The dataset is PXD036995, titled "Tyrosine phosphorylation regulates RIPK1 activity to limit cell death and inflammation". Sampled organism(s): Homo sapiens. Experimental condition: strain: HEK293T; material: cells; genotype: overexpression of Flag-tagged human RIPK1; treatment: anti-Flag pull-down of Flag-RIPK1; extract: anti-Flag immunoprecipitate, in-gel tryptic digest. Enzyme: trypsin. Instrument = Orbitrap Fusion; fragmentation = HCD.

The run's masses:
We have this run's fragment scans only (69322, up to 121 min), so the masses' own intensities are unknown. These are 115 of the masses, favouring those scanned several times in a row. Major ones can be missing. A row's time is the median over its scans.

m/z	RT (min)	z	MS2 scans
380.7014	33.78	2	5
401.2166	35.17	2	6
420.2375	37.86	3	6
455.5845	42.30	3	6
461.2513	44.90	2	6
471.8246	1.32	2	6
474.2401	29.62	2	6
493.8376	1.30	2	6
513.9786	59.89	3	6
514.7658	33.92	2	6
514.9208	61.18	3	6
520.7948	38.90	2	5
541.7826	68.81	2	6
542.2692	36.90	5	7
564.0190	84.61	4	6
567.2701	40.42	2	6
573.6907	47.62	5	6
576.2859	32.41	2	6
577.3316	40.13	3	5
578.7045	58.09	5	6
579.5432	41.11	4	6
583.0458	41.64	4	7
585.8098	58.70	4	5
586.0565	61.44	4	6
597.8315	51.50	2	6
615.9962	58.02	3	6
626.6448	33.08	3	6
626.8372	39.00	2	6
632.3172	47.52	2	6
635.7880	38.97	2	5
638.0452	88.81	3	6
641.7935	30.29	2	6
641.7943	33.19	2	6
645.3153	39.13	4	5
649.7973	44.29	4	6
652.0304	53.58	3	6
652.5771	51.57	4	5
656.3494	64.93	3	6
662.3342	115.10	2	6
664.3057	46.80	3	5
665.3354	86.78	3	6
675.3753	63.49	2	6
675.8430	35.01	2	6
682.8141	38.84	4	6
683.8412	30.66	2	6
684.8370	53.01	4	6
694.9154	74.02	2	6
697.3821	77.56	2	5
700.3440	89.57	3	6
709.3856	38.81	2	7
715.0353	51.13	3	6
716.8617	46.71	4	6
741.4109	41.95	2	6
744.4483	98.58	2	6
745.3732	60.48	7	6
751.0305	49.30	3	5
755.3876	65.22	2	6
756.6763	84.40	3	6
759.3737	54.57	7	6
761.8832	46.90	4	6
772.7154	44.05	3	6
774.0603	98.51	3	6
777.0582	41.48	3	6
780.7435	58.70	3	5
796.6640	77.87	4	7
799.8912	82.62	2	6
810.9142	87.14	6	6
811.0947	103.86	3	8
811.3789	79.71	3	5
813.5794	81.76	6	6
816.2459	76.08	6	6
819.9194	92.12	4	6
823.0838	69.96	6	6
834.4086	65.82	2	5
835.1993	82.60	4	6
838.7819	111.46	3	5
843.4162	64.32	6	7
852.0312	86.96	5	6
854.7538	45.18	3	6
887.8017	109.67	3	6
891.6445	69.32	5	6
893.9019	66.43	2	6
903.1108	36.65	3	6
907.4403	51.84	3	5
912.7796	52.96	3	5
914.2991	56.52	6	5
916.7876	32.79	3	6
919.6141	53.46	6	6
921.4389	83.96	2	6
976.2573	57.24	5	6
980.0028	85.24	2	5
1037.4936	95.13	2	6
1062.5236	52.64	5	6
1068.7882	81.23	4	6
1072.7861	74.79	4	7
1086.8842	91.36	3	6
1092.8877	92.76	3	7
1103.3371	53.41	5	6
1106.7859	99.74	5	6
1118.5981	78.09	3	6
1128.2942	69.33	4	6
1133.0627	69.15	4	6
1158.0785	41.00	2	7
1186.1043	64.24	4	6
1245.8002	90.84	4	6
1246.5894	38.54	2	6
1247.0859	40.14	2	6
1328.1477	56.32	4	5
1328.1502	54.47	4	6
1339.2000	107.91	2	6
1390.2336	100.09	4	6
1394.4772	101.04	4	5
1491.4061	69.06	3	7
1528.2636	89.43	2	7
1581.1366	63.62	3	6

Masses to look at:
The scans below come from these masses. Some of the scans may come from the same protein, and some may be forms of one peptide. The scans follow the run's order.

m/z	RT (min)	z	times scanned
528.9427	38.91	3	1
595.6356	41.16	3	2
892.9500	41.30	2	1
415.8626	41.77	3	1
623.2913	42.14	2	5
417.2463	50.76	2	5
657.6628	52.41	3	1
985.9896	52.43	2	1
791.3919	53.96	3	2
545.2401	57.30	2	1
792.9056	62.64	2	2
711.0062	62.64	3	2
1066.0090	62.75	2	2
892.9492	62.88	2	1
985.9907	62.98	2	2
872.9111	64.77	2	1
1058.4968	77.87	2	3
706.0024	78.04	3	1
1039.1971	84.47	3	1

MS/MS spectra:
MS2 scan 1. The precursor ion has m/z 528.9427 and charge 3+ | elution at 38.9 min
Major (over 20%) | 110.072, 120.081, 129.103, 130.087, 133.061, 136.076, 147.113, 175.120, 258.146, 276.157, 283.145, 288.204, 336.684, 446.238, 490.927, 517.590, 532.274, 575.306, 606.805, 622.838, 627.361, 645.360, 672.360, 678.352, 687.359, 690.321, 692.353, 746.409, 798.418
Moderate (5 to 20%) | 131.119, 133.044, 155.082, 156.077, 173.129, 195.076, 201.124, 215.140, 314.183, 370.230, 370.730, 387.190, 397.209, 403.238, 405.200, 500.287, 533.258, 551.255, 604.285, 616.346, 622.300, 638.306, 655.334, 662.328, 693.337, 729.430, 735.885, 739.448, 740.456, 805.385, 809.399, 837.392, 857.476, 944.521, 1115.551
Match: NPEARPTFPGIEEK
Confidence: 99%
Identified fragments: 147.113 (y1) | 276.157 (y2) | 405.200 (y3) | 575.306 (y5) | 672.360 (y6) | 336.684 (y6++) | 622.838 (y11++) | 687.359 (y12++) | 735.885 (y13++) | 490.927 (y13+++) | 655.334 (b12++) | 129.103 (y1-H2O) | 130.087 (y1-NH3) | 258.146 (y2-H2O) | 387.190 (y3-H2O) | 678.352 (y12-H2O++) | 195.076 (b2-NH3) | 551.255 (b5-NH3) | 397.209 (internal PGIE) | 120.081 (F immonium)

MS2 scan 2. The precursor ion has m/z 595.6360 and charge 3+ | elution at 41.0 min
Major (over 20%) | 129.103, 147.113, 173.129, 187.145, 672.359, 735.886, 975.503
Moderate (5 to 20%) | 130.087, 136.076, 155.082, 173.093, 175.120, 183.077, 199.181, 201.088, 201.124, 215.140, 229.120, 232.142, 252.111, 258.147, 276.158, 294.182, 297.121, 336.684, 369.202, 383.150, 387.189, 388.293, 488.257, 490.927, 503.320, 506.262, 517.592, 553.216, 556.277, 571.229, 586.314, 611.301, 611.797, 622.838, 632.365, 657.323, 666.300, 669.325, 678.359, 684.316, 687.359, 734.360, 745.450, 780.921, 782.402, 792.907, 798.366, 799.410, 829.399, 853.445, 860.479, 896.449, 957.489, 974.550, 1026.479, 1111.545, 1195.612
Against scan 1, the neutral mass is about 200.08 Da heavier. Recurring here: that scan's y1, y2, y6, y6++, y11++, y12++, y13++ and y13+++.
Match: EANPEARPTFPGIEEK
Confidence: 90%
Identified fragments: 147.113 (y1) | 276.158 (y2) | 672.359 (y6) | 336.684 (y6++) | 622.838 (y11++) | 687.359 (y12++) | 735.886 (y13++) | 490.927 (y13+++) | 792.907 (y14++) | 201.088 (b2) | 129.103 (y1-H2O) | 130.087 (y1-NH3) | 258.147 (y2-H2O) | 387.189 (y3-H2O) | 678.359 (y12-H2O++) | 183.077 (b2-H2O) | 297.121 (b3-H2O) | 173.093 (a2)

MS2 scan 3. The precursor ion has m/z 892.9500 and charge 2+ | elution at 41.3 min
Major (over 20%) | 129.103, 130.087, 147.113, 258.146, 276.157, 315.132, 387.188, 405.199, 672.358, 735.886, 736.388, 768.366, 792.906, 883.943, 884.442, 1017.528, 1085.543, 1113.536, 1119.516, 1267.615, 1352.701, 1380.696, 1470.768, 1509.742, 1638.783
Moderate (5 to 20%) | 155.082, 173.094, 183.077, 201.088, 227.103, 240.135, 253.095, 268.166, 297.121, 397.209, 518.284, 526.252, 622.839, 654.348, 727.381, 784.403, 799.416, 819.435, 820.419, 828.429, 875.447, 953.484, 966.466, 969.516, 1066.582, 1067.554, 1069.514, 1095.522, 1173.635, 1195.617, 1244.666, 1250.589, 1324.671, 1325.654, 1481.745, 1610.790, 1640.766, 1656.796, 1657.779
The same neutral mass as scan 2, at another charge and at about the same time. Shared peaks include that scan's b2, y1, y2, y6, y11++, y13++ and y14++.
Match: EANPEARPTFPGIEEK
Confidence: 99%
Identified fragments: 147.113 (y1) | 276.157 (y2) | 405.199 (y3) | 518.284 (y4) | 672.358 (y6) | 819.435 (y7) | 1017.528 (y9) | 1173.635 (y10) | 1244.666 (y11) | 622.839 (y11++) | 1470.768 (y13) | 735.886 (y13++) | 792.906 (y14++) | 828.429 (y15++) | 201.088 (b2) | 315.132 (b3) | 768.366 (b7) | 966.466 (b9) | 1113.536 (b10) | 1267.615 (b12) | 1380.696 (b13) | 1509.742 (b14) | 1638.783 (b15) | 129.103 (y1-H2O) | 130.087 (y1-NH3) | 258.146 (y2-H2O) | 387.188 (y3-H2O) | 654.348 (y6-H2O) | 183.077 (b2-H2O) | 297.121 (b3-H2O) | 1095.522 (b10-H2O) | 1250.589 (b12-NH3) | 173.094 (a2) | 1085.543 (a10) | 1352.701 (a13) | 1481.745 (a14) | 1610.790 (a15) | 883.943 (parent-H2O++) | 884.442 (parent-NH3++) | 155.082 (internal PG) | 227.103 (internal PE) | 268.166 (internal PGI) | 397.209 (internal PGIE) | 526.252 (internal PGIEE) | 736.388 (y13++ M+1)

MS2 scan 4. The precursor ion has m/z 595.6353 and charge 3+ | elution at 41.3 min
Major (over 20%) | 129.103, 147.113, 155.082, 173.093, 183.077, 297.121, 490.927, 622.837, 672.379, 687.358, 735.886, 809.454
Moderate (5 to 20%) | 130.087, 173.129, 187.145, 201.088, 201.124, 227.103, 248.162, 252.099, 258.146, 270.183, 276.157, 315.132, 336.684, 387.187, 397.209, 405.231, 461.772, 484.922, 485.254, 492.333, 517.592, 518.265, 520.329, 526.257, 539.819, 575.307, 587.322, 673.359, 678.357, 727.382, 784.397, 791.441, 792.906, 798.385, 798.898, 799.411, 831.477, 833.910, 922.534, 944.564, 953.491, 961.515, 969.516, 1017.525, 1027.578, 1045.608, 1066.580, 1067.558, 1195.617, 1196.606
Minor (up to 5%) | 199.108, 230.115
The same neutral mass as scan 3, at another charge and at about the same time. Shared peaks include scan 3's b2, b3, y1, y2, y9, y11++, y13++ and y14++.
Match: EANPEARPTFPGIEEK
Confidence: 99%
Identified fragments: 147.113 (y1) | 276.157 (y2) | 575.307 (y5) | 336.684 (y6++) | 1017.525 (y9) | 587.322 (y10++) | 622.837 (y11++) | 687.358 (y12++) | 735.886 (y13++) | 490.927 (y13+++) | 792.906 (y14++) | 201.088 (b2) | 315.132 (b3) | 129.103 (y1-H2O) | 130.087 (y1-NH3) | 258.146 (y2-H2O) | 387.187 (y3-H2O) | 678.357 (y12-H2O++) | 784.397 (y14-NH3++) | 183.077 (b2-H2O) | 297.121 (b3-H2O) | 173.093 (a2) | 155.082 (internal PG) | 199.108 (internal PT) | 227.103 (internal PE) | 397.209 (internal PGIE)

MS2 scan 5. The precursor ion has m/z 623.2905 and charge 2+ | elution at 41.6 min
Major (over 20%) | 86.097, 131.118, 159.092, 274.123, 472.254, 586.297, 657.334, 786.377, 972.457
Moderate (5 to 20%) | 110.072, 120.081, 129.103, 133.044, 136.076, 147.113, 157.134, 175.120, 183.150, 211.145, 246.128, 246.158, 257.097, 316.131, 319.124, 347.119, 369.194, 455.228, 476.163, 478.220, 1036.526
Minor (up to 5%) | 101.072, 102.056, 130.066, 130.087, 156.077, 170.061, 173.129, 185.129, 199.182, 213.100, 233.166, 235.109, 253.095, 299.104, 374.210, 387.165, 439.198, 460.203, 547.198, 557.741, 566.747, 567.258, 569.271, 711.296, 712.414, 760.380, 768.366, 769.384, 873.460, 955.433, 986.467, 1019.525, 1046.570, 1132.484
Match: LC(cam)WEANPEAR
Confidence: 99%
Identified fragments: 175.120 (y1) | 246.158 (y2) | 472.254 (y4) | 586.297 (y5) | 657.334 (y6) | 786.377 (y7) | 972.457 (y8) | 1132.484 (y9) | 566.747 (y9++) | 274.123 (b2) | 460.203 (b3) | 455.228 (y4-NH3) | 569.271 (y5-NH3) | 768.366 (y7-H2O) | 955.433 (y8-NH3) | 478.220 (y8-NH3++) | 557.741 (y9-H2O++) | 246.128 (a2) | 316.131 (internal WE) | 319.124 (internal C(cam)W-CO) | 347.119 (internal C(cam)W) | 387.165 (internal WEA) | 476.163 (internal C(cam)WE) | 547.198 (internal C(cam)WEA) | 86.097 (L/I immonium) | 102.056 (E immonium) | 133.044 (C(cam) immonium) | 159.092 (W immonium)

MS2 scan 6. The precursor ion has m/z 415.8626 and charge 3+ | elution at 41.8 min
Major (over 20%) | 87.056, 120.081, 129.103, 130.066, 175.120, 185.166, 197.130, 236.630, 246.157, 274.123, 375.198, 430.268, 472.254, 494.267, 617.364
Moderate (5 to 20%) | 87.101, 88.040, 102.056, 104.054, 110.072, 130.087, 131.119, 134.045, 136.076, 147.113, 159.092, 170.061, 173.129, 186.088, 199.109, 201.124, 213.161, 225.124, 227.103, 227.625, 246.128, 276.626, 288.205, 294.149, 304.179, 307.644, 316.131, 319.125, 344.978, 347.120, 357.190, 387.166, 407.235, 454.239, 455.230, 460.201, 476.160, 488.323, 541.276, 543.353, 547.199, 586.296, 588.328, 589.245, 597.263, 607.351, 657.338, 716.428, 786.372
Same neutral mass as scan 5, at another charge and at about the same time. Shared peaks include that scan's b2, b3, y1, y2, y4, y5, y6 and y7.
Match: LC(cam)WEANPEAR
Confidence: 99%
Identified fragments: 175.120 (y1) | 246.157 (y2) | 375.198 (y3) | 472.254 (y4) | 236.630 (y4++) | 586.296 (y5) | 657.338 (y6) | 786.372 (y7) | 274.123 (b2) | 460.201 (b3) | 589.245 (b4) | 357.190 (y3-H2O) | 454.239 (y4-H2O) | 455.230 (y4-NH3) | 227.625 (y4-H2O++) | 246.128 (a2) | 387.166 (internal WEA) | 476.160 (internal C(cam)WE) | 547.199 (internal C(cam)WEA) | 87.056 (N immonium) | 102.056 (E immonium) | 159.092 (W immonium)

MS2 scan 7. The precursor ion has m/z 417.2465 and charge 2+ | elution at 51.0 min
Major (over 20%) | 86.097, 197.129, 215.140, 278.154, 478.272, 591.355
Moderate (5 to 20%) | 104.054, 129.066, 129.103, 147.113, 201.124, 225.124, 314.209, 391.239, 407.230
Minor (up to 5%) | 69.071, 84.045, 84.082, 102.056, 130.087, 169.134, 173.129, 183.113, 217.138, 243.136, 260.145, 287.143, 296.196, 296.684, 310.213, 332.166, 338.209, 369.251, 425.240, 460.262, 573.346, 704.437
Match: EIISLMK
Confidence: 99%
Identified fragments: 147.113 (y1) | 278.154 (y2) | 391.239 (y3) | 478.272 (y4) | 591.355 (y5) | 704.437 (y6) | 243.136 (b2) | 129.103 (y1-H2O) | 130.087 (y1-NH3) | 260.145 (y2-H2O) | 460.262 (y4-H2O) | 573.346 (y5-H2O) | 225.124 (b2-H2O) | 338.209 (b3-H2O) | 425.240 (b4-H2O) | 102.056 (a1) | 215.140 (a2) | 173.129 (internal IS-CO) | 183.113 (internal IS-H2O) | 201.124 (internal IS) | 296.196 (internal IIS-H2O) | 314.209 (internal IIS) | 332.166 (internal SLM) | 84.045 (E-H2O immonium) | 84.082 (K-NH3 immonium) | 86.097 (L/I immonium) | 104.054 (M immonium)

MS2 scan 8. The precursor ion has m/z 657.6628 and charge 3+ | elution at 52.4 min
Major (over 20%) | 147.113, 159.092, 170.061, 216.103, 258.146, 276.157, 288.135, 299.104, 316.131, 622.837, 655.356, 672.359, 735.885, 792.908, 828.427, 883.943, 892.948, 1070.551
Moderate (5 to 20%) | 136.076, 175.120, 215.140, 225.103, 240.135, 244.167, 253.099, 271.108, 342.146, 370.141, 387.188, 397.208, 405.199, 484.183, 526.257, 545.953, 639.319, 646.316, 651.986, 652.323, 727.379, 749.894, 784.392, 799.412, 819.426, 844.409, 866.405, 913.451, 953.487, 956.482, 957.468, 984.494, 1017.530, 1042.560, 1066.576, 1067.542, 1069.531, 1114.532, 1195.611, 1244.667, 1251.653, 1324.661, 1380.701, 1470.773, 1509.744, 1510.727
Compared with scan 2, this peptide measures about 186.08 Da heavier. The peaks in common include scan 2's y1, y2, y6, y11++, y13++ and y14++.
Match: WEANPEARPTFPGIEEK
Confidence: 99%
Identified fragments: 147.113 (y1) | 276.157 (y2) | 405.199 (y3) | 672.359 (y6) | 819.426 (y7) | 1017.530 (y9) | 1244.667 (y11) | 622.837 (y11++) | 1470.773 (y13) | 735.885 (y13++) | 792.908 (y14++) | 828.427 (y15++) | 892.948 (y16++) | 316.131 (b2) | 526.257 (b9++) | 258.146 (y2-H2O) | 387.188 (y3-H2O) | 727.379 (y13-NH3++) | 784.392 (y14-NH3++) | 883.943 (y16-H2O++) | 484.183 (b4-NH3) | 288.135 (a2) | 651.986 (parent-NH3+++) | 397.208 (internal PGIE) | 159.092 (W immonium) | 652.323 (parent-NH3+++ M+1)

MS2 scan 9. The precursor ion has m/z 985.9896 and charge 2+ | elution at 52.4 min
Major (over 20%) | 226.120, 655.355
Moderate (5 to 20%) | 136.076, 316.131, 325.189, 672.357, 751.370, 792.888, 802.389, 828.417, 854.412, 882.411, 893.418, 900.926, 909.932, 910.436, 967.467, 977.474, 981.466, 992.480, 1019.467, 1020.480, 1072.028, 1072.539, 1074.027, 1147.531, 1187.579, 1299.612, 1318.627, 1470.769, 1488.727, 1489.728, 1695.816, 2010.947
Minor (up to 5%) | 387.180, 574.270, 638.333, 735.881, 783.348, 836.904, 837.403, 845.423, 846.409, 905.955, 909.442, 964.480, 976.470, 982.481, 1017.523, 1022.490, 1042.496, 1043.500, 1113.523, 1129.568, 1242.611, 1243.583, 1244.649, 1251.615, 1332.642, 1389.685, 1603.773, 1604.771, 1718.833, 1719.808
Same neutral mass as scan 8, in a different charge state and at about the same time. The peaks in common include that scan's b2, y6, y9, y11, y13, y13++ and y15++.
Match: WEANPEARPTFPGIEEK
Confidence: 65%
Runners-up: another sequence or form 35%
Identified fragments: 672.357 (y6) | 1017.523 (y9) | 1244.649 (y11) | 1470.769 (y13) | 735.881 (y13++) | 828.417 (y15++) | 316.131 (b2) | 1299.612 (b11) | 1695.816 (b15) | 387.180 (y3-H2O) | 802.389 (y7-NH3) | 977.474 (parent-NH3++)

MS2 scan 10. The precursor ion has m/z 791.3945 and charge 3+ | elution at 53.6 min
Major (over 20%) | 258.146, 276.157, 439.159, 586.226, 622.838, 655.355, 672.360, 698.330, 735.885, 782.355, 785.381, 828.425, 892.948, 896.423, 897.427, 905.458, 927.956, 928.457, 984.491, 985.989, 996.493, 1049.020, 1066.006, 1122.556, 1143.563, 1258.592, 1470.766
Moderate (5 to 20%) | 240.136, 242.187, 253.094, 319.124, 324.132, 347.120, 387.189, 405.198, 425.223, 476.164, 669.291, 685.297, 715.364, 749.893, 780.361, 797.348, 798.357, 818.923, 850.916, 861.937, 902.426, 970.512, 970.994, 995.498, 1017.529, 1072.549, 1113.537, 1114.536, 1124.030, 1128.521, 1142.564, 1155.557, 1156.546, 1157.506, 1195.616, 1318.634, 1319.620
Against scan 8, the neutral mass is about 401.20 Da heavier. The peaks in common include scan 8's y3, y6, y9, y11++, y13, y13++, y15++ and y16++.
Match: KLC(cam)WEANPEARPTFPGIEEK
Confidence: 99%
Identified fragments: 276.157 (y2) | 405.198 (y3) | 672.360 (y6) | 1017.529 (y9) | 622.838 (y11++) | 1470.766 (y13) | 735.885 (y13++) | 828.425 (y15++) | 892.948 (y16++) | 985.989 (y17++) | 1066.006 (y18++) | 1122.556 (y19++) | 242.187 (b2) | 902.426 (b7) | 1128.521 (b9) | 850.916 (b14++) | 927.956 (b16++) | 984.491 (b17++) | 1049.020 (b18++) | 1113.537 (b19++) | 258.146 (y2-H2O) | 387.189 (y3-H2O) | 319.124 (internal C(cam)W-CO) | 347.120 (internal C(cam)W) | 476.164 (internal C(cam)WE) | 928.457 (b16++ M+1)

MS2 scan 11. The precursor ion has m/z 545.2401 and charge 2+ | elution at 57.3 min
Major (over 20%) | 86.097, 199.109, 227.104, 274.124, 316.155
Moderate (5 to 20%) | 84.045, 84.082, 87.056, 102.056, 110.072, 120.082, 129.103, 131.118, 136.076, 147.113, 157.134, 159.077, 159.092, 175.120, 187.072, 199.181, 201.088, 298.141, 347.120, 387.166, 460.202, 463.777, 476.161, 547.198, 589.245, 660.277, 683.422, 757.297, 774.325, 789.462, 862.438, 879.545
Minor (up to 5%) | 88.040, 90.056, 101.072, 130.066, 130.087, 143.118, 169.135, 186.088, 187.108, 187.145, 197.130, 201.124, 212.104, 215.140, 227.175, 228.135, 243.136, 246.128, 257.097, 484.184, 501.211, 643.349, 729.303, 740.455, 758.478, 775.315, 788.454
Against scan 6, the neutral mass is about 156.10 Da lighter. Shared peaks include scan 6's b2, b3 and b4. Moved by the same mass: that scan's y2 to 90.056 (y1 here), y4 to 316.155 (y3 here).
Match: LC(cam)WEANPEA
Confidence: 99%
Identified fragments: 90.056 (y1) | 316.155 (y3) | 274.124 (b2) | 460.202 (b3) | 589.245 (b4) | 660.277 (b5) | 774.325 (b6) | 201.088 (y2-H2O) | 298.141 (y3-H2O) | 757.297 (b6-NH3) | 246.128 (a2) | 387.166 (internal WEA) | 476.161 (internal C(cam)WE) | 501.211 (internal WEAN) | 547.198 (internal C(cam)WEA) | 84.045 (E-H2O immonium) | 86.097 (L/I immonium) | 87.056 (N immonium) | 102.056 (E immonium) | 159.092 (W immonium)

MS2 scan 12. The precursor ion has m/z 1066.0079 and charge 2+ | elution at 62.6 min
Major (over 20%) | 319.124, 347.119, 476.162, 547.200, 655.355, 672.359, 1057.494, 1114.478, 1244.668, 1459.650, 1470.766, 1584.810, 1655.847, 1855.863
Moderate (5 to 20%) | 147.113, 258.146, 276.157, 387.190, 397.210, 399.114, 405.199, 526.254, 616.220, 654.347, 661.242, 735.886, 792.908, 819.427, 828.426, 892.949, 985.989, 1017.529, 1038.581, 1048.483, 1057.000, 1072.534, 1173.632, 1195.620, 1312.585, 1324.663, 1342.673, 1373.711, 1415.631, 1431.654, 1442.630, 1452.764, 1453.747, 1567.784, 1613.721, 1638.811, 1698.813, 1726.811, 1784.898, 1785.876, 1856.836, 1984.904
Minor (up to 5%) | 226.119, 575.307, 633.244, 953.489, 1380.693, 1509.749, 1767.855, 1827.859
Relative to scan 8, the neutral mass is about 160.03 Da heavier. Shared peaks include scan 8's y7, y9, y11, y13, y13++, y14++, y15++ and y16++. Shifted by that mass: scan 8's b2 to 476.162 (b3 here).
Match: C(cam)WEANPEARPTFPGIEEK
Confidence: 99%
Identified fragments: 147.113 (y1) | 276.157 (y2) | 405.199 (y3) | 575.307 (y5) | 672.359 (y6) | 819.427 (y7) | 1017.529 (y9) | 1173.632 (y10) | 1244.668 (y11) | 1373.711 (y12) | 1470.766 (y13) | 735.886 (y13++) | 1584.810 (y14) | 792.908 (y14++) | 1655.847 (y15) | 828.426 (y15++) | 1784.898 (y16) | 892.949 (y16++) | 985.989 (y17++) | 347.119 (b2) | 476.162 (b3) | 547.200 (b4) | 661.242 (b5) | 1114.478 (b9) | 1312.585 (b11) | 1459.650 (b12) | 1613.721 (b14) | 1726.811 (b15) | 1855.863 (b16) | 1984.904 (b17) | 258.146 (y2-H2O) | 387.190 (y3-H2O) | 654.347 (y6-H2O) | 1452.764 (y13-H2O) | 1453.747 (y13-NH3) | 1567.784 (y14-NH3) | 1638.811 (y15-NH3) | 1767.855 (y16-NH3) | 1442.630 (b12-NH3) | 319.124 (a2) | 633.244 (a5) | 1431.654 (a12) | 1698.813 (a15) | 1827.859 (a16) | 1057.000 (parent-H2O++) | 1057.494 (parent-NH3++) | 397.210 (internal PGIE) | 526.254 (internal PGIEE)

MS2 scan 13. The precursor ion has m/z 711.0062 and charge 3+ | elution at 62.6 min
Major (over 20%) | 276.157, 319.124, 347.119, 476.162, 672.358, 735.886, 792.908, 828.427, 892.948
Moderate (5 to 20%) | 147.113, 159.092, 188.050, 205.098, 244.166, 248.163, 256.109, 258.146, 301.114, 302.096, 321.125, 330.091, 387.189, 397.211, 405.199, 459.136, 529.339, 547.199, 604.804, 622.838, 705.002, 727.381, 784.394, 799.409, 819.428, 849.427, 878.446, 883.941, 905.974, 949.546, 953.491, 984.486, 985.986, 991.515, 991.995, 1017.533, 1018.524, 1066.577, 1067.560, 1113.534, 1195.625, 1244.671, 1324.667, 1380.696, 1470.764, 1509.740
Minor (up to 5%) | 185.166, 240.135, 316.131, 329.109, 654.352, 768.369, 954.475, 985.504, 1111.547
Same neutral mass as scan 12, at another charge and at about the same time. The peaks in common include that scan's y9, y11, y13, y13++, y14++, y15++, y16++ and y17++.
Match: C(cam)WEANPEARPTFPGIEEK
Confidence: 99%
Identified fragments: 147.113 (y1) | 276.157 (y2) | 405.199 (y3) | 672.358 (y6) | 819.428 (y7) | 1017.533 (y9) | 1244.671 (y11) | 622.838 (y11++) | 1470.764 (y13) | 735.886 (y13++) | 792.908 (y14++) | 828.427 (y15++) | 892.948 (y16++) | 985.986 (y17++) | 347.119 (b2) | 476.162 (b3) | 547.199 (b4) | 258.146 (y2-H2O) | 387.189 (y3-H2O) | 654.352 (y6-H2O) | 784.394 (y14-NH3++) | 883.941 (y16-H2O++) | 329.109 (b2-H2O) | 319.124 (a2) | 705.002 (parent-H2O+++) | 316.131 (internal WE) | 397.211 (internal PGIE) | 159.092 (W immonium)

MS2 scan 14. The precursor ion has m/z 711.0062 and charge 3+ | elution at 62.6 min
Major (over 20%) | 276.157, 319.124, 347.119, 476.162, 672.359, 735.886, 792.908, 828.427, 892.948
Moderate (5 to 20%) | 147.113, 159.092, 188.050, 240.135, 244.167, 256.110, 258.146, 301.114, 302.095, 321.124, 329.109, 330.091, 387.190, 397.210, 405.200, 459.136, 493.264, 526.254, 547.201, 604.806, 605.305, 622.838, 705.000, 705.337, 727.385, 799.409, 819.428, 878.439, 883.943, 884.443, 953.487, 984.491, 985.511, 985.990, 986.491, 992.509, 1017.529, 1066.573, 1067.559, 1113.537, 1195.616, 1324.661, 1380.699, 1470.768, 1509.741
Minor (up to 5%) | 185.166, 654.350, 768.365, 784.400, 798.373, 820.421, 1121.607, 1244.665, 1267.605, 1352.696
Same precursor as scan 13 and at about the same time. Shared peaks include that scan's y11, y11++, y13, y13++, y14++, y15++, y16++ and y17++.
Match: C(cam)WEANPEARPTFPGIEEK
Confidence: 99%
Identified fragments: 147.113 (y1) | 276.157 (y2) | 405.200 (y3) | 672.359 (y6) | 819.428 (y7) | 1017.529 (y9) | 1244.665 (y11) | 622.838 (y11++) | 1470.768 (y13) | 735.886 (y13++) | 792.908 (y14++) | 828.427 (y15++) | 892.948 (y16++) | 985.990 (y17++) | 347.119 (b2) | 476.162 (b3) | 547.201 (b4) | 258.146 (y2-H2O) | 387.190 (y3-H2O) | 654.350 (y6-H2O) | 784.400 (y14-NH3++) | 883.943 (y16-H2O++) | 884.443 (y16-NH3++) | 329.109 (b2-H2O) | 319.124 (a2) | 705.000 (parent-H2O+++) | 397.210 (internal PGIE) | 526.254 (internal PGIEE) | 159.092 (W immonium) | 705.337 (parent-H2O+++ M+1) | 986.491 (y17++ M+1)

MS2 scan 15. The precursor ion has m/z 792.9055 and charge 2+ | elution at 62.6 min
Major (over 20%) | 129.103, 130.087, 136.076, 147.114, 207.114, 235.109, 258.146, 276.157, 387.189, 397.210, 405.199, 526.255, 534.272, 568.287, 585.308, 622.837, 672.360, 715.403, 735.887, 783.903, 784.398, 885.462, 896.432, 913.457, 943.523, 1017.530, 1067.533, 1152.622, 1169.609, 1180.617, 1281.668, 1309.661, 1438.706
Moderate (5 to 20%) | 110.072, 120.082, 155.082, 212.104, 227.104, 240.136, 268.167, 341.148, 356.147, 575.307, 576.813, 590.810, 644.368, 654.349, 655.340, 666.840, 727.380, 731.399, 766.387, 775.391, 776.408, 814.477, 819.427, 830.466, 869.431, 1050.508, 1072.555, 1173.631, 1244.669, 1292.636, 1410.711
The same neutral mass as scan 1, in a different charge state, but 24 min later. The peaks in common include scan 1's b12++, y1, y2, y3, y5, y6, y11++ and y13++.
Match: NPEARPTFPGIEEK
Confidence: 99%
Identified fragments: 147.114 (y1) | 276.157 (y2) | 405.199 (y3) | 575.307 (y5) | 672.360 (y6) | 819.427 (y7) | 1017.530 (y9) | 1173.631 (y10) | 1244.669 (y11) | 622.837 (y11++) | 735.887 (y13++) | 212.104 (b2) | 341.148 (b3) | 568.287 (b5) | 766.387 (b7) | 913.457 (b8) | 1067.533 (b10) | 534.272 (b10++) | 1180.617 (b11) | 590.810 (b11++) | 1309.661 (b12) | 655.340 (b12++) | 1438.706 (b13) | 129.103 (y1-H2O) | 130.087 (y1-NH3) | 258.146 (y2-H2O) | 387.189 (y3-H2O) | 654.349 (y6-H2O) | 727.380 (y13-NH3++) | 896.432 (b8-NH3) | 1050.508 (b10-NH3) | 1292.636 (b12-NH3) | 885.462 (a8) | 1152.622 (a11) | 1281.668 (a12) | 1410.711 (a13) | 783.903 (parent-H2O++) | 784.398 (parent-NH3++) | 155.082 (internal PG) | 227.104 (internal PE) | 268.167 (internal PGI) | 397.210 (internal PGIE) | 526.255 (internal PGIEE) | 120.082 (F immonium)

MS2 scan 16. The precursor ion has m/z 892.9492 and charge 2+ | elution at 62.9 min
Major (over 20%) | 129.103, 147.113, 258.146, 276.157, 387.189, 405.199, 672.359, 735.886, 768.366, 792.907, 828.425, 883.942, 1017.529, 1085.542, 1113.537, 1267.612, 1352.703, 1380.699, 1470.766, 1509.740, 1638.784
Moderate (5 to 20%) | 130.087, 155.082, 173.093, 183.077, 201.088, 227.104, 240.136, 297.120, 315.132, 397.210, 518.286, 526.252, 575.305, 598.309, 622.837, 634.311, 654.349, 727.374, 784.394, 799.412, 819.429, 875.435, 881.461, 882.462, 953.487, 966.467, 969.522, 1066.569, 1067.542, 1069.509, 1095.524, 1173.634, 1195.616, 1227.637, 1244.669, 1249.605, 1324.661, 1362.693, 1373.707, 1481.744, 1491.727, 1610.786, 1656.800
The same neutral mass as scan 4, at another charge, but 22 min later. The peaks in common include that scan's b3, y1, y2, y5, y9, y11++, y13++ and y14++.
Match: EANPEARPTFPGIEEK
Confidence: 99%
Identified fragments: 147.113 (y1) | 276.157 (y2) | 405.199 (y3) | 518.286 (y4) | 575.305 (y5) | 672.359 (y6) | 819.429 (y7) | 1017.529 (y9) | 1173.634 (y10) | 1244.669 (y11) | 622.837 (y11++) | 1373.707 (y12) | 1470.766 (y13) | 735.886 (y13++) | 792.907 (y14++) | 828.425 (y15++) | 201.088 (b2) | 315.132 (b3) | 768.366 (b7) | 966.467 (b9) | 1113.537 (b10) | 1267.612 (b12) | 634.311 (b12++) | 1380.699 (b13) | 1509.740 (b14) | 1638.784 (b15) | 129.103 (y1-H2O) | 130.087 (y1-NH3) | 258.146 (y2-H2O) | 387.189 (y3-H2O) | 654.349 (y6-H2O) | 1227.637 (y11-NH3) | 727.374 (y13-NH3++) | 784.394 (y14-NH3++) | 183.077 (b2-H2O) | 297.120 (b3-H2O) | 1095.524 (b10-H2O) | 1249.605 (b12-H2O) | 1362.693 (b13-H2O) | 1491.727 (b14-H2O) | 173.093 (a2) | 1085.542 (a10) | 1352.703 (a13) | 1481.744 (a14) | 1610.786 (a15) | 883.942 (parent-H2O++) | 155.082 (internal PG) | 227.104 (internal PE) | 397.210 (internal PGIE) | 526.252 (internal PGIEE)

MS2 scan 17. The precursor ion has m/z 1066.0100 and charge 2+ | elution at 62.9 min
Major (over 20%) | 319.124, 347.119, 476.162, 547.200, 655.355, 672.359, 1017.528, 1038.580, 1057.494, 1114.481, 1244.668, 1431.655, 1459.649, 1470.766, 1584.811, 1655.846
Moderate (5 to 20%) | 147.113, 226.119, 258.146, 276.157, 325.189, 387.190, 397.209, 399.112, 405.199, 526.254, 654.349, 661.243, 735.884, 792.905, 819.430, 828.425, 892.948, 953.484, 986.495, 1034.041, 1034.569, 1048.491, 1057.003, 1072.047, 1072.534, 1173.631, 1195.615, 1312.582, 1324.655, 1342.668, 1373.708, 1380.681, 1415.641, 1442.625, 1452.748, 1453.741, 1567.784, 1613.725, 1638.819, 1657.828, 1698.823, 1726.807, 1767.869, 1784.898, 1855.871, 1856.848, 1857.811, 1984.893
The same precursor as scan 12 and at about the same time. Shared peaks include scan 12's y13, y13++, y14, y14++, y15, y15++, y16 and y16++.
Match: C(cam)WEANPEARPTFPGIEEK
Confidence: 99%
Identified fragments: 147.113 (y1) | 276.157 (y2) | 405.199 (y3) | 672.359 (y6) | 819.430 (y7) | 1017.528 (y9) | 1173.631 (y10) | 1244.668 (y11) | 1373.708 (y12) | 1470.766 (y13) | 735.884 (y13++) | 1584.811 (y14) | 792.905 (y14++) | 1655.846 (y15) | 828.425 (y15++) | 1784.898 (y16) | 892.948 (y16++) | 347.119 (b2) | 476.162 (b3) | 547.200 (b4) | 661.243 (b5) | 1114.481 (b9) | 1312.582 (b11) | 1459.649 (b12) | 1613.725 (b14) | 1726.807 (b15) | 1984.893 (b17) | 258.146 (y2-H2O) | 387.190 (y3-H2O) | 654.349 (y6-H2O) | 1452.748 (y13-H2O) | 1453.741 (y13-NH3) | 1567.784 (y14-NH3) | 1638.819 (y15-NH3) | 1767.869 (y16-NH3) | 1442.625 (b12-NH3) | 319.124 (a2) | 1431.655 (a12) | 1698.823 (a15) | 1057.003 (parent-H2O++) | 1057.494 (parent-NH3++) | 397.209 (internal PGIE) | 526.254 (internal PGIEE)

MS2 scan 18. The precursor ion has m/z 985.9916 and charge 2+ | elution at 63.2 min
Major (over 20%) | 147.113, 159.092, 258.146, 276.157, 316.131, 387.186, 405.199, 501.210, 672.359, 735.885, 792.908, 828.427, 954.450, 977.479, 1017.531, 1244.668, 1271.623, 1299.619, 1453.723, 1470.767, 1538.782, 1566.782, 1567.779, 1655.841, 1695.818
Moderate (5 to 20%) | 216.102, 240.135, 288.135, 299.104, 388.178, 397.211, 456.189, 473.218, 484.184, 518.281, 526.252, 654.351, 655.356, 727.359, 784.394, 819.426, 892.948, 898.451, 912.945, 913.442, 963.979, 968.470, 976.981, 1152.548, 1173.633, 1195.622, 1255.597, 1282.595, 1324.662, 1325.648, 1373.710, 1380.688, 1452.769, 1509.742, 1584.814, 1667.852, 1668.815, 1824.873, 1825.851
Same neutral mass as scan 8, at another charge, but 11 min later. Recurring here: scan 8's y7, y9, y11, y13, y13++, y14++, y15++ and y16++.
Match: WEANPEARPTFPGIEEK
Confidence: 99%
Identified fragments: 147.113 (y1) | 276.157 (y2) | 405.199 (y3) | 518.281 (y4) | 672.359 (y6) | 819.426 (y7) | 1017.531 (y9) | 1173.633 (y10) | 1244.668 (y11) | 1373.710 (y12) | 1470.767 (y13) | 735.885 (y13++) | 1584.814 (y14) | 792.908 (y14++) | 1655.841 (y15) | 828.427 (y15++) | 892.948 (y16++) | 316.131 (b2) | 501.210 (b4) | 954.450 (b8) | 526.252 (b9++) | 1152.548 (b10) | 1299.619 (b11) | 1566.782 (b14) | 1695.818 (b15) | 1824.873 (b16) | 258.146 (y2-H2O) | 387.186 (y3-H2O) | 388.178 (y3-NH3) | 654.351 (y6-H2O) | 1567.779 (y14-NH3) | 784.394 (y14-NH3++) | 484.184 (b4-NH3) | 1282.595 (b11-NH3) | 288.135 (a2) | 473.218 (a4) | 1271.623 (a11) | 1538.782 (a14) | 976.981 (parent-H2O++) | 977.479 (parent-NH3++) | 397.211 (internal PGIE) | 159.092 (W immonium)

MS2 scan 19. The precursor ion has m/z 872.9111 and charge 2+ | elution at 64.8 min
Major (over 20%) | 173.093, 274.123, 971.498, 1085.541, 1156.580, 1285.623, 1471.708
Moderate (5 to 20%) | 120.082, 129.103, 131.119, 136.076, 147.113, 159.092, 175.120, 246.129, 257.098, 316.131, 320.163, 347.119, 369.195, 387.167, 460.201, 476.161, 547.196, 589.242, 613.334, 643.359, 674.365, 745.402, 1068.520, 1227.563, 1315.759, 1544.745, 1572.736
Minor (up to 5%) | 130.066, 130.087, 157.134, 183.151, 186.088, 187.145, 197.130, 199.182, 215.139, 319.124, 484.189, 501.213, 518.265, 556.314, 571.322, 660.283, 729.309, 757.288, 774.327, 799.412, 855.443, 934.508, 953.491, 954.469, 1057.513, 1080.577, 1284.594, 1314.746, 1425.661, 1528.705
Relative to scan 5, this peptide measures about 499.24 Da heavier. Shared peaks include scan 5's b2 and b3. Shifted by that mass: scan 5's y1 to 674.365 (y6 here), y2 to 745.402 (y7 here), y4 to 971.498 (y9 here), y5 to 1085.541 (y10 here), y6 to 1156.580 (y11 here).
Match: LC(cam)WEANPEARPTFPG
Confidence: 99%
Identified fragments: 173.093 (y2) | 320.163 (y3) | 518.265 (y5) | 674.365 (y6) | 745.402 (y7) | 971.498 (y9) | 1085.541 (y10) | 1156.580 (y11) | 1285.623 (y12) | 1471.708 (y13) | 274.123 (b2) | 460.201 (b3) | 589.242 (b4) | 660.283 (b5) | 774.327 (b6) | 1227.563 (b10) | 1425.661 (b12) | 1572.736 (b13) | 953.491 (y9-H2O) | 954.469 (y9-NH3) | 1068.520 (y10-NH3) | 246.129 (a2) | 1544.745 (a13) | 186.088 (internal AN) | 316.131 (internal WE) | 319.124 (internal C(cam)W-CO) | 347.119 (internal C(cam)W) | 387.167 (internal WEA) | 476.161 (internal C(cam)WE) | 501.213 (internal WEAN) | 547.196 (internal C(cam)WEA) | 120.082 (F immonium) | 159.092 (W immonium)

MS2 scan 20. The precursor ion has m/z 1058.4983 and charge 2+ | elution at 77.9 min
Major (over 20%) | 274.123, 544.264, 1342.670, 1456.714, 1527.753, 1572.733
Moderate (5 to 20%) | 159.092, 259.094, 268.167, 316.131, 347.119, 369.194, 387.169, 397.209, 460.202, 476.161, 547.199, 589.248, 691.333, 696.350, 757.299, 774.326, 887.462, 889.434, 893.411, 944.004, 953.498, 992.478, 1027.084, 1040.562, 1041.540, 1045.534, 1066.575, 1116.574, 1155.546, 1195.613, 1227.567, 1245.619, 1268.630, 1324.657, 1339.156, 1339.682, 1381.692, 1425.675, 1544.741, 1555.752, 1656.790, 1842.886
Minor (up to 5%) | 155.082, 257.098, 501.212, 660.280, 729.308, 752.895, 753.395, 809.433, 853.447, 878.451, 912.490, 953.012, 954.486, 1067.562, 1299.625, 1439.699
Relative to scan 19, the neutral mass is about 371.17 Da heavier. Shared peaks include that scan's b2, b3, b4, b5, b6, b10, b12 and b13. Moved by the same mass: scan 19's y2 to 544.264 (y5 here), y3 to 691.333 (y6 here), y5 to 889.434 (y8 here), y6 to 1045.534 (y9 here), y7 to 1116.574 (y10 here).
Match: LC(cam)WEANPEARPTFPGIEE
Confidence: 99%
Identified fragments: 544.264 (y5) | 691.333 (y6) | 889.434 (y8) | 1045.534 (y9) | 1116.574 (y10) | 1245.619 (y11) | 1342.670 (y12) | 1456.714 (y13) | 1527.753 (y14) | 1656.790 (y15) | 1842.886 (y16) | 274.123 (b2) | 460.202 (b3) | 589.248 (b4) | 660.280 (b5) | 774.326 (b6) | 1227.567 (b10) | 1425.675 (b12) | 1572.733 (b13) | 259.094 (y2-H2O) | 1324.657 (y12-H2O) | 1439.699 (y13-NH3) | 757.299 (b6-NH3) | 1544.741 (a13) | 155.082 (internal PG) | 268.167 (internal PGI) | 316.131 (internal WE) | 347.119 (internal C(cam)W) | 387.169 (internal WEA) | 397.209 (internal PGIE) | 476.161 (internal C(cam)WE) | 501.212 (internal WEAN) | 547.199 (internal C(cam)WEA) | 159.092 (W immonium)

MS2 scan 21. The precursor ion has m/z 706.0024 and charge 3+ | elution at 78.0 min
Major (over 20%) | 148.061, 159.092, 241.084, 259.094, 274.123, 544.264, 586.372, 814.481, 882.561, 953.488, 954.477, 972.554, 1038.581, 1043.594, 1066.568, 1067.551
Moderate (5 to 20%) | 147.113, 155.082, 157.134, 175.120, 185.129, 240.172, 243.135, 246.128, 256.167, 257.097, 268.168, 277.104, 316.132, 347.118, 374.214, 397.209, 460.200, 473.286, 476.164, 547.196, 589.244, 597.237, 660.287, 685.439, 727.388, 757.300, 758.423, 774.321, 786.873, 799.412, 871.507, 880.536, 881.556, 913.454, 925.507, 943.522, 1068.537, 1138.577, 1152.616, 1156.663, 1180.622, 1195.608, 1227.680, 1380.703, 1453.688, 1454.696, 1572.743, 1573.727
The same neutral mass as scan 20, at another charge and at about the same time. Recurring here: scan 20's b2, b3, b4, b5, b6, b13 and y5.
Match: LC(cam)WEANPEARPTFPGIEE
Confidence: 90%
Identified fragments: 148.061 (y1) | 277.104 (y2) | 544.264 (y5) | 274.123 (b2) | 460.200 (b3) | 589.244 (b4) | 660.287 (b5) | 774.321 (b6) | 1572.743 (b13) | 786.873 (b13++) | 259.094 (y2-H2O) | 757.300 (b6-NH3) | 246.128 (a2) | 268.168 (internal PGI) | 397.209 (internal PGIE) | 476.164 (internal C(cam)WE) | 547.196 (internal C(cam)WEA) | 159.092 (W immonium)

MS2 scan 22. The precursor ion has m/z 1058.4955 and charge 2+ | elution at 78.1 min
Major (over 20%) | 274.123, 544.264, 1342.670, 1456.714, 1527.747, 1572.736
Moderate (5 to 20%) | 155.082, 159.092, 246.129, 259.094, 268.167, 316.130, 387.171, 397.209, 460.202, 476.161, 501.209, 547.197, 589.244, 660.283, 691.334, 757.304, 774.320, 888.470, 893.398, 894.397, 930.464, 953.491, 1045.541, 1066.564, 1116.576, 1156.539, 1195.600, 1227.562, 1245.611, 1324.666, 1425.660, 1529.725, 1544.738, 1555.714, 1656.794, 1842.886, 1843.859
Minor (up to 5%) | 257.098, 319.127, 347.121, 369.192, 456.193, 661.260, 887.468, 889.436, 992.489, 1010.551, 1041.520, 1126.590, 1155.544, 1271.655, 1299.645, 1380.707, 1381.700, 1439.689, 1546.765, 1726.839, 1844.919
The same precursor as scan 20 and at about the same time. Shared peaks include that scan's y9, y10, y11, y12, y13, y14, y15 and y16.
Match: LC(cam)WEANPEARPTFPGIEE
Confidence: 99%
Identified fragments: 544.264 (y5) | 691.334 (y6) | 889.436 (y8) | 1045.541 (y9) | 1116.576 (y10) | 1245.611 (y11) | 1342.670 (y12) | 1456.714 (y13) | 1527.747 (y14) | 1656.794 (y15) | 1842.886 (y16) | 274.123 (b2) | 460.202 (b3) | 589.244 (b4) | 660.283 (b5) | 774.320 (b6) | 1227.562 (b10) | 1425.660 (b12) | 1572.736 (b13) | 259.094 (y2-H2O) | 1324.666 (y12-H2O) | 1439.689 (y13-NH3) | 757.304 (b6-NH3) | 1555.714 (b13-NH3) | 246.129 (a2) | 1544.738 (a13) | 155.082 (internal PG) | 268.167 (internal PGI) | 316.130 (internal WE) | 347.121 (internal C(cam)W) | 387.171 (internal WEA) | 397.209 (internal PGIE) | 476.161 (internal C(cam)WE) | 501.209 (internal WEAN) | 547.197 (internal C(cam)WEA) | 159.092 (W immonium)

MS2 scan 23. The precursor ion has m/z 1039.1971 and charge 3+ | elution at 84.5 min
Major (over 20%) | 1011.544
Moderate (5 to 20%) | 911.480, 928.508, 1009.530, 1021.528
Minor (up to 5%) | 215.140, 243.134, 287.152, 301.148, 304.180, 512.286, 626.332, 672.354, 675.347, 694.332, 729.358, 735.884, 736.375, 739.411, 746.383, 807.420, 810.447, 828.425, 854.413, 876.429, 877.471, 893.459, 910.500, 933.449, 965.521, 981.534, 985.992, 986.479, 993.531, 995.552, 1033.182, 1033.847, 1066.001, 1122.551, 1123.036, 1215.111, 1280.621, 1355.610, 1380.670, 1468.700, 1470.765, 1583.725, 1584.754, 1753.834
Match: EIISLMK(cam)LC(cam)WEANPEARPTFPGIEEK
Confidence: 40%
Runners-up: another sequence or form 60%
Identified fragments: 672.354 (y6) | 1470.765 (y13) | 735.884 (y13++) | 828.425 (y15++) | 985.992 (y17++) | 1066.001 (y18++) | 1122.551 (y19++) | 1215.111 (y20++) | 1280.621 (y21++) | 1380.670 (y23++) | 243.134 (b2) | 215.140 (a2) | 1033.182 (parent-H2O+++)

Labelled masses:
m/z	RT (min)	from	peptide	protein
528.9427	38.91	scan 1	NPEARPTFPGIEEK	RIPK1
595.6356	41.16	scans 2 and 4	EANPEARPTFPGIEEK	RIPK1
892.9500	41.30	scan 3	EANPEARPTFPGIEEK	RIPK1
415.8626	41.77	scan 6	LC(cam)WEANPEAR	RIPK1
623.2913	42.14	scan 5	LC(cam)WEANPEAR	RIPK1
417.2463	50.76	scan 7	EIISLMK	RIPK1
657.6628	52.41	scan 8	WEANPEARPTFPGIEEK	RIPK1
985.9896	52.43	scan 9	WEANPEARPTFPGIEEK (uncertain)	RIPK1, if the peptide is right
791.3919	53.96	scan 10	KLC(cam)WEANPEARPTFPGIEEK	RIPK1
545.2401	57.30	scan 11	LC(cam)WEANPEA	RIPK1
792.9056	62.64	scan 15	NPEARPTFPGIEEK	RIPK1
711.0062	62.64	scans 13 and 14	C(cam)WEANPEARPTFPGIEEK	RIPK1
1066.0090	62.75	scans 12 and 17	C(cam)WEANPEARPTFPGIEEK	RIPK1
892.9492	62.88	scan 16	EANPEARPTFPGIEEK	RIPK1
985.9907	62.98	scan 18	WEANPEARPTFPGIEEK	RIPK1
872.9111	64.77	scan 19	LC(cam)WEANPEARPTFPG	RIPK1
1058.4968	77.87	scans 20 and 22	LC(cam)WEANPEARPTFPGIEE	RIPK1
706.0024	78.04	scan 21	LC(cam)WEANPEARPTFPGIEE	RIPK1
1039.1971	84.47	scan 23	EIISLMK(cam)LC(cam)WEANPEARPTFPGIEEK (only a guess)	RIPK1, if the peptide is right

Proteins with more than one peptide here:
- Scans 1, 2, 3, 4, 5, 6, 7, 8, 10, 11, 12, 13, 14, 15, 16, 17, 18, 19, 20, 21 and 22: 10 peptides of Receptor-interacting serine/threonine-protein kinase 1 (RIPK1, Q13546). These scans cover residues 259-284 of its 671 residues. Scans 9 and 23 may belong here too.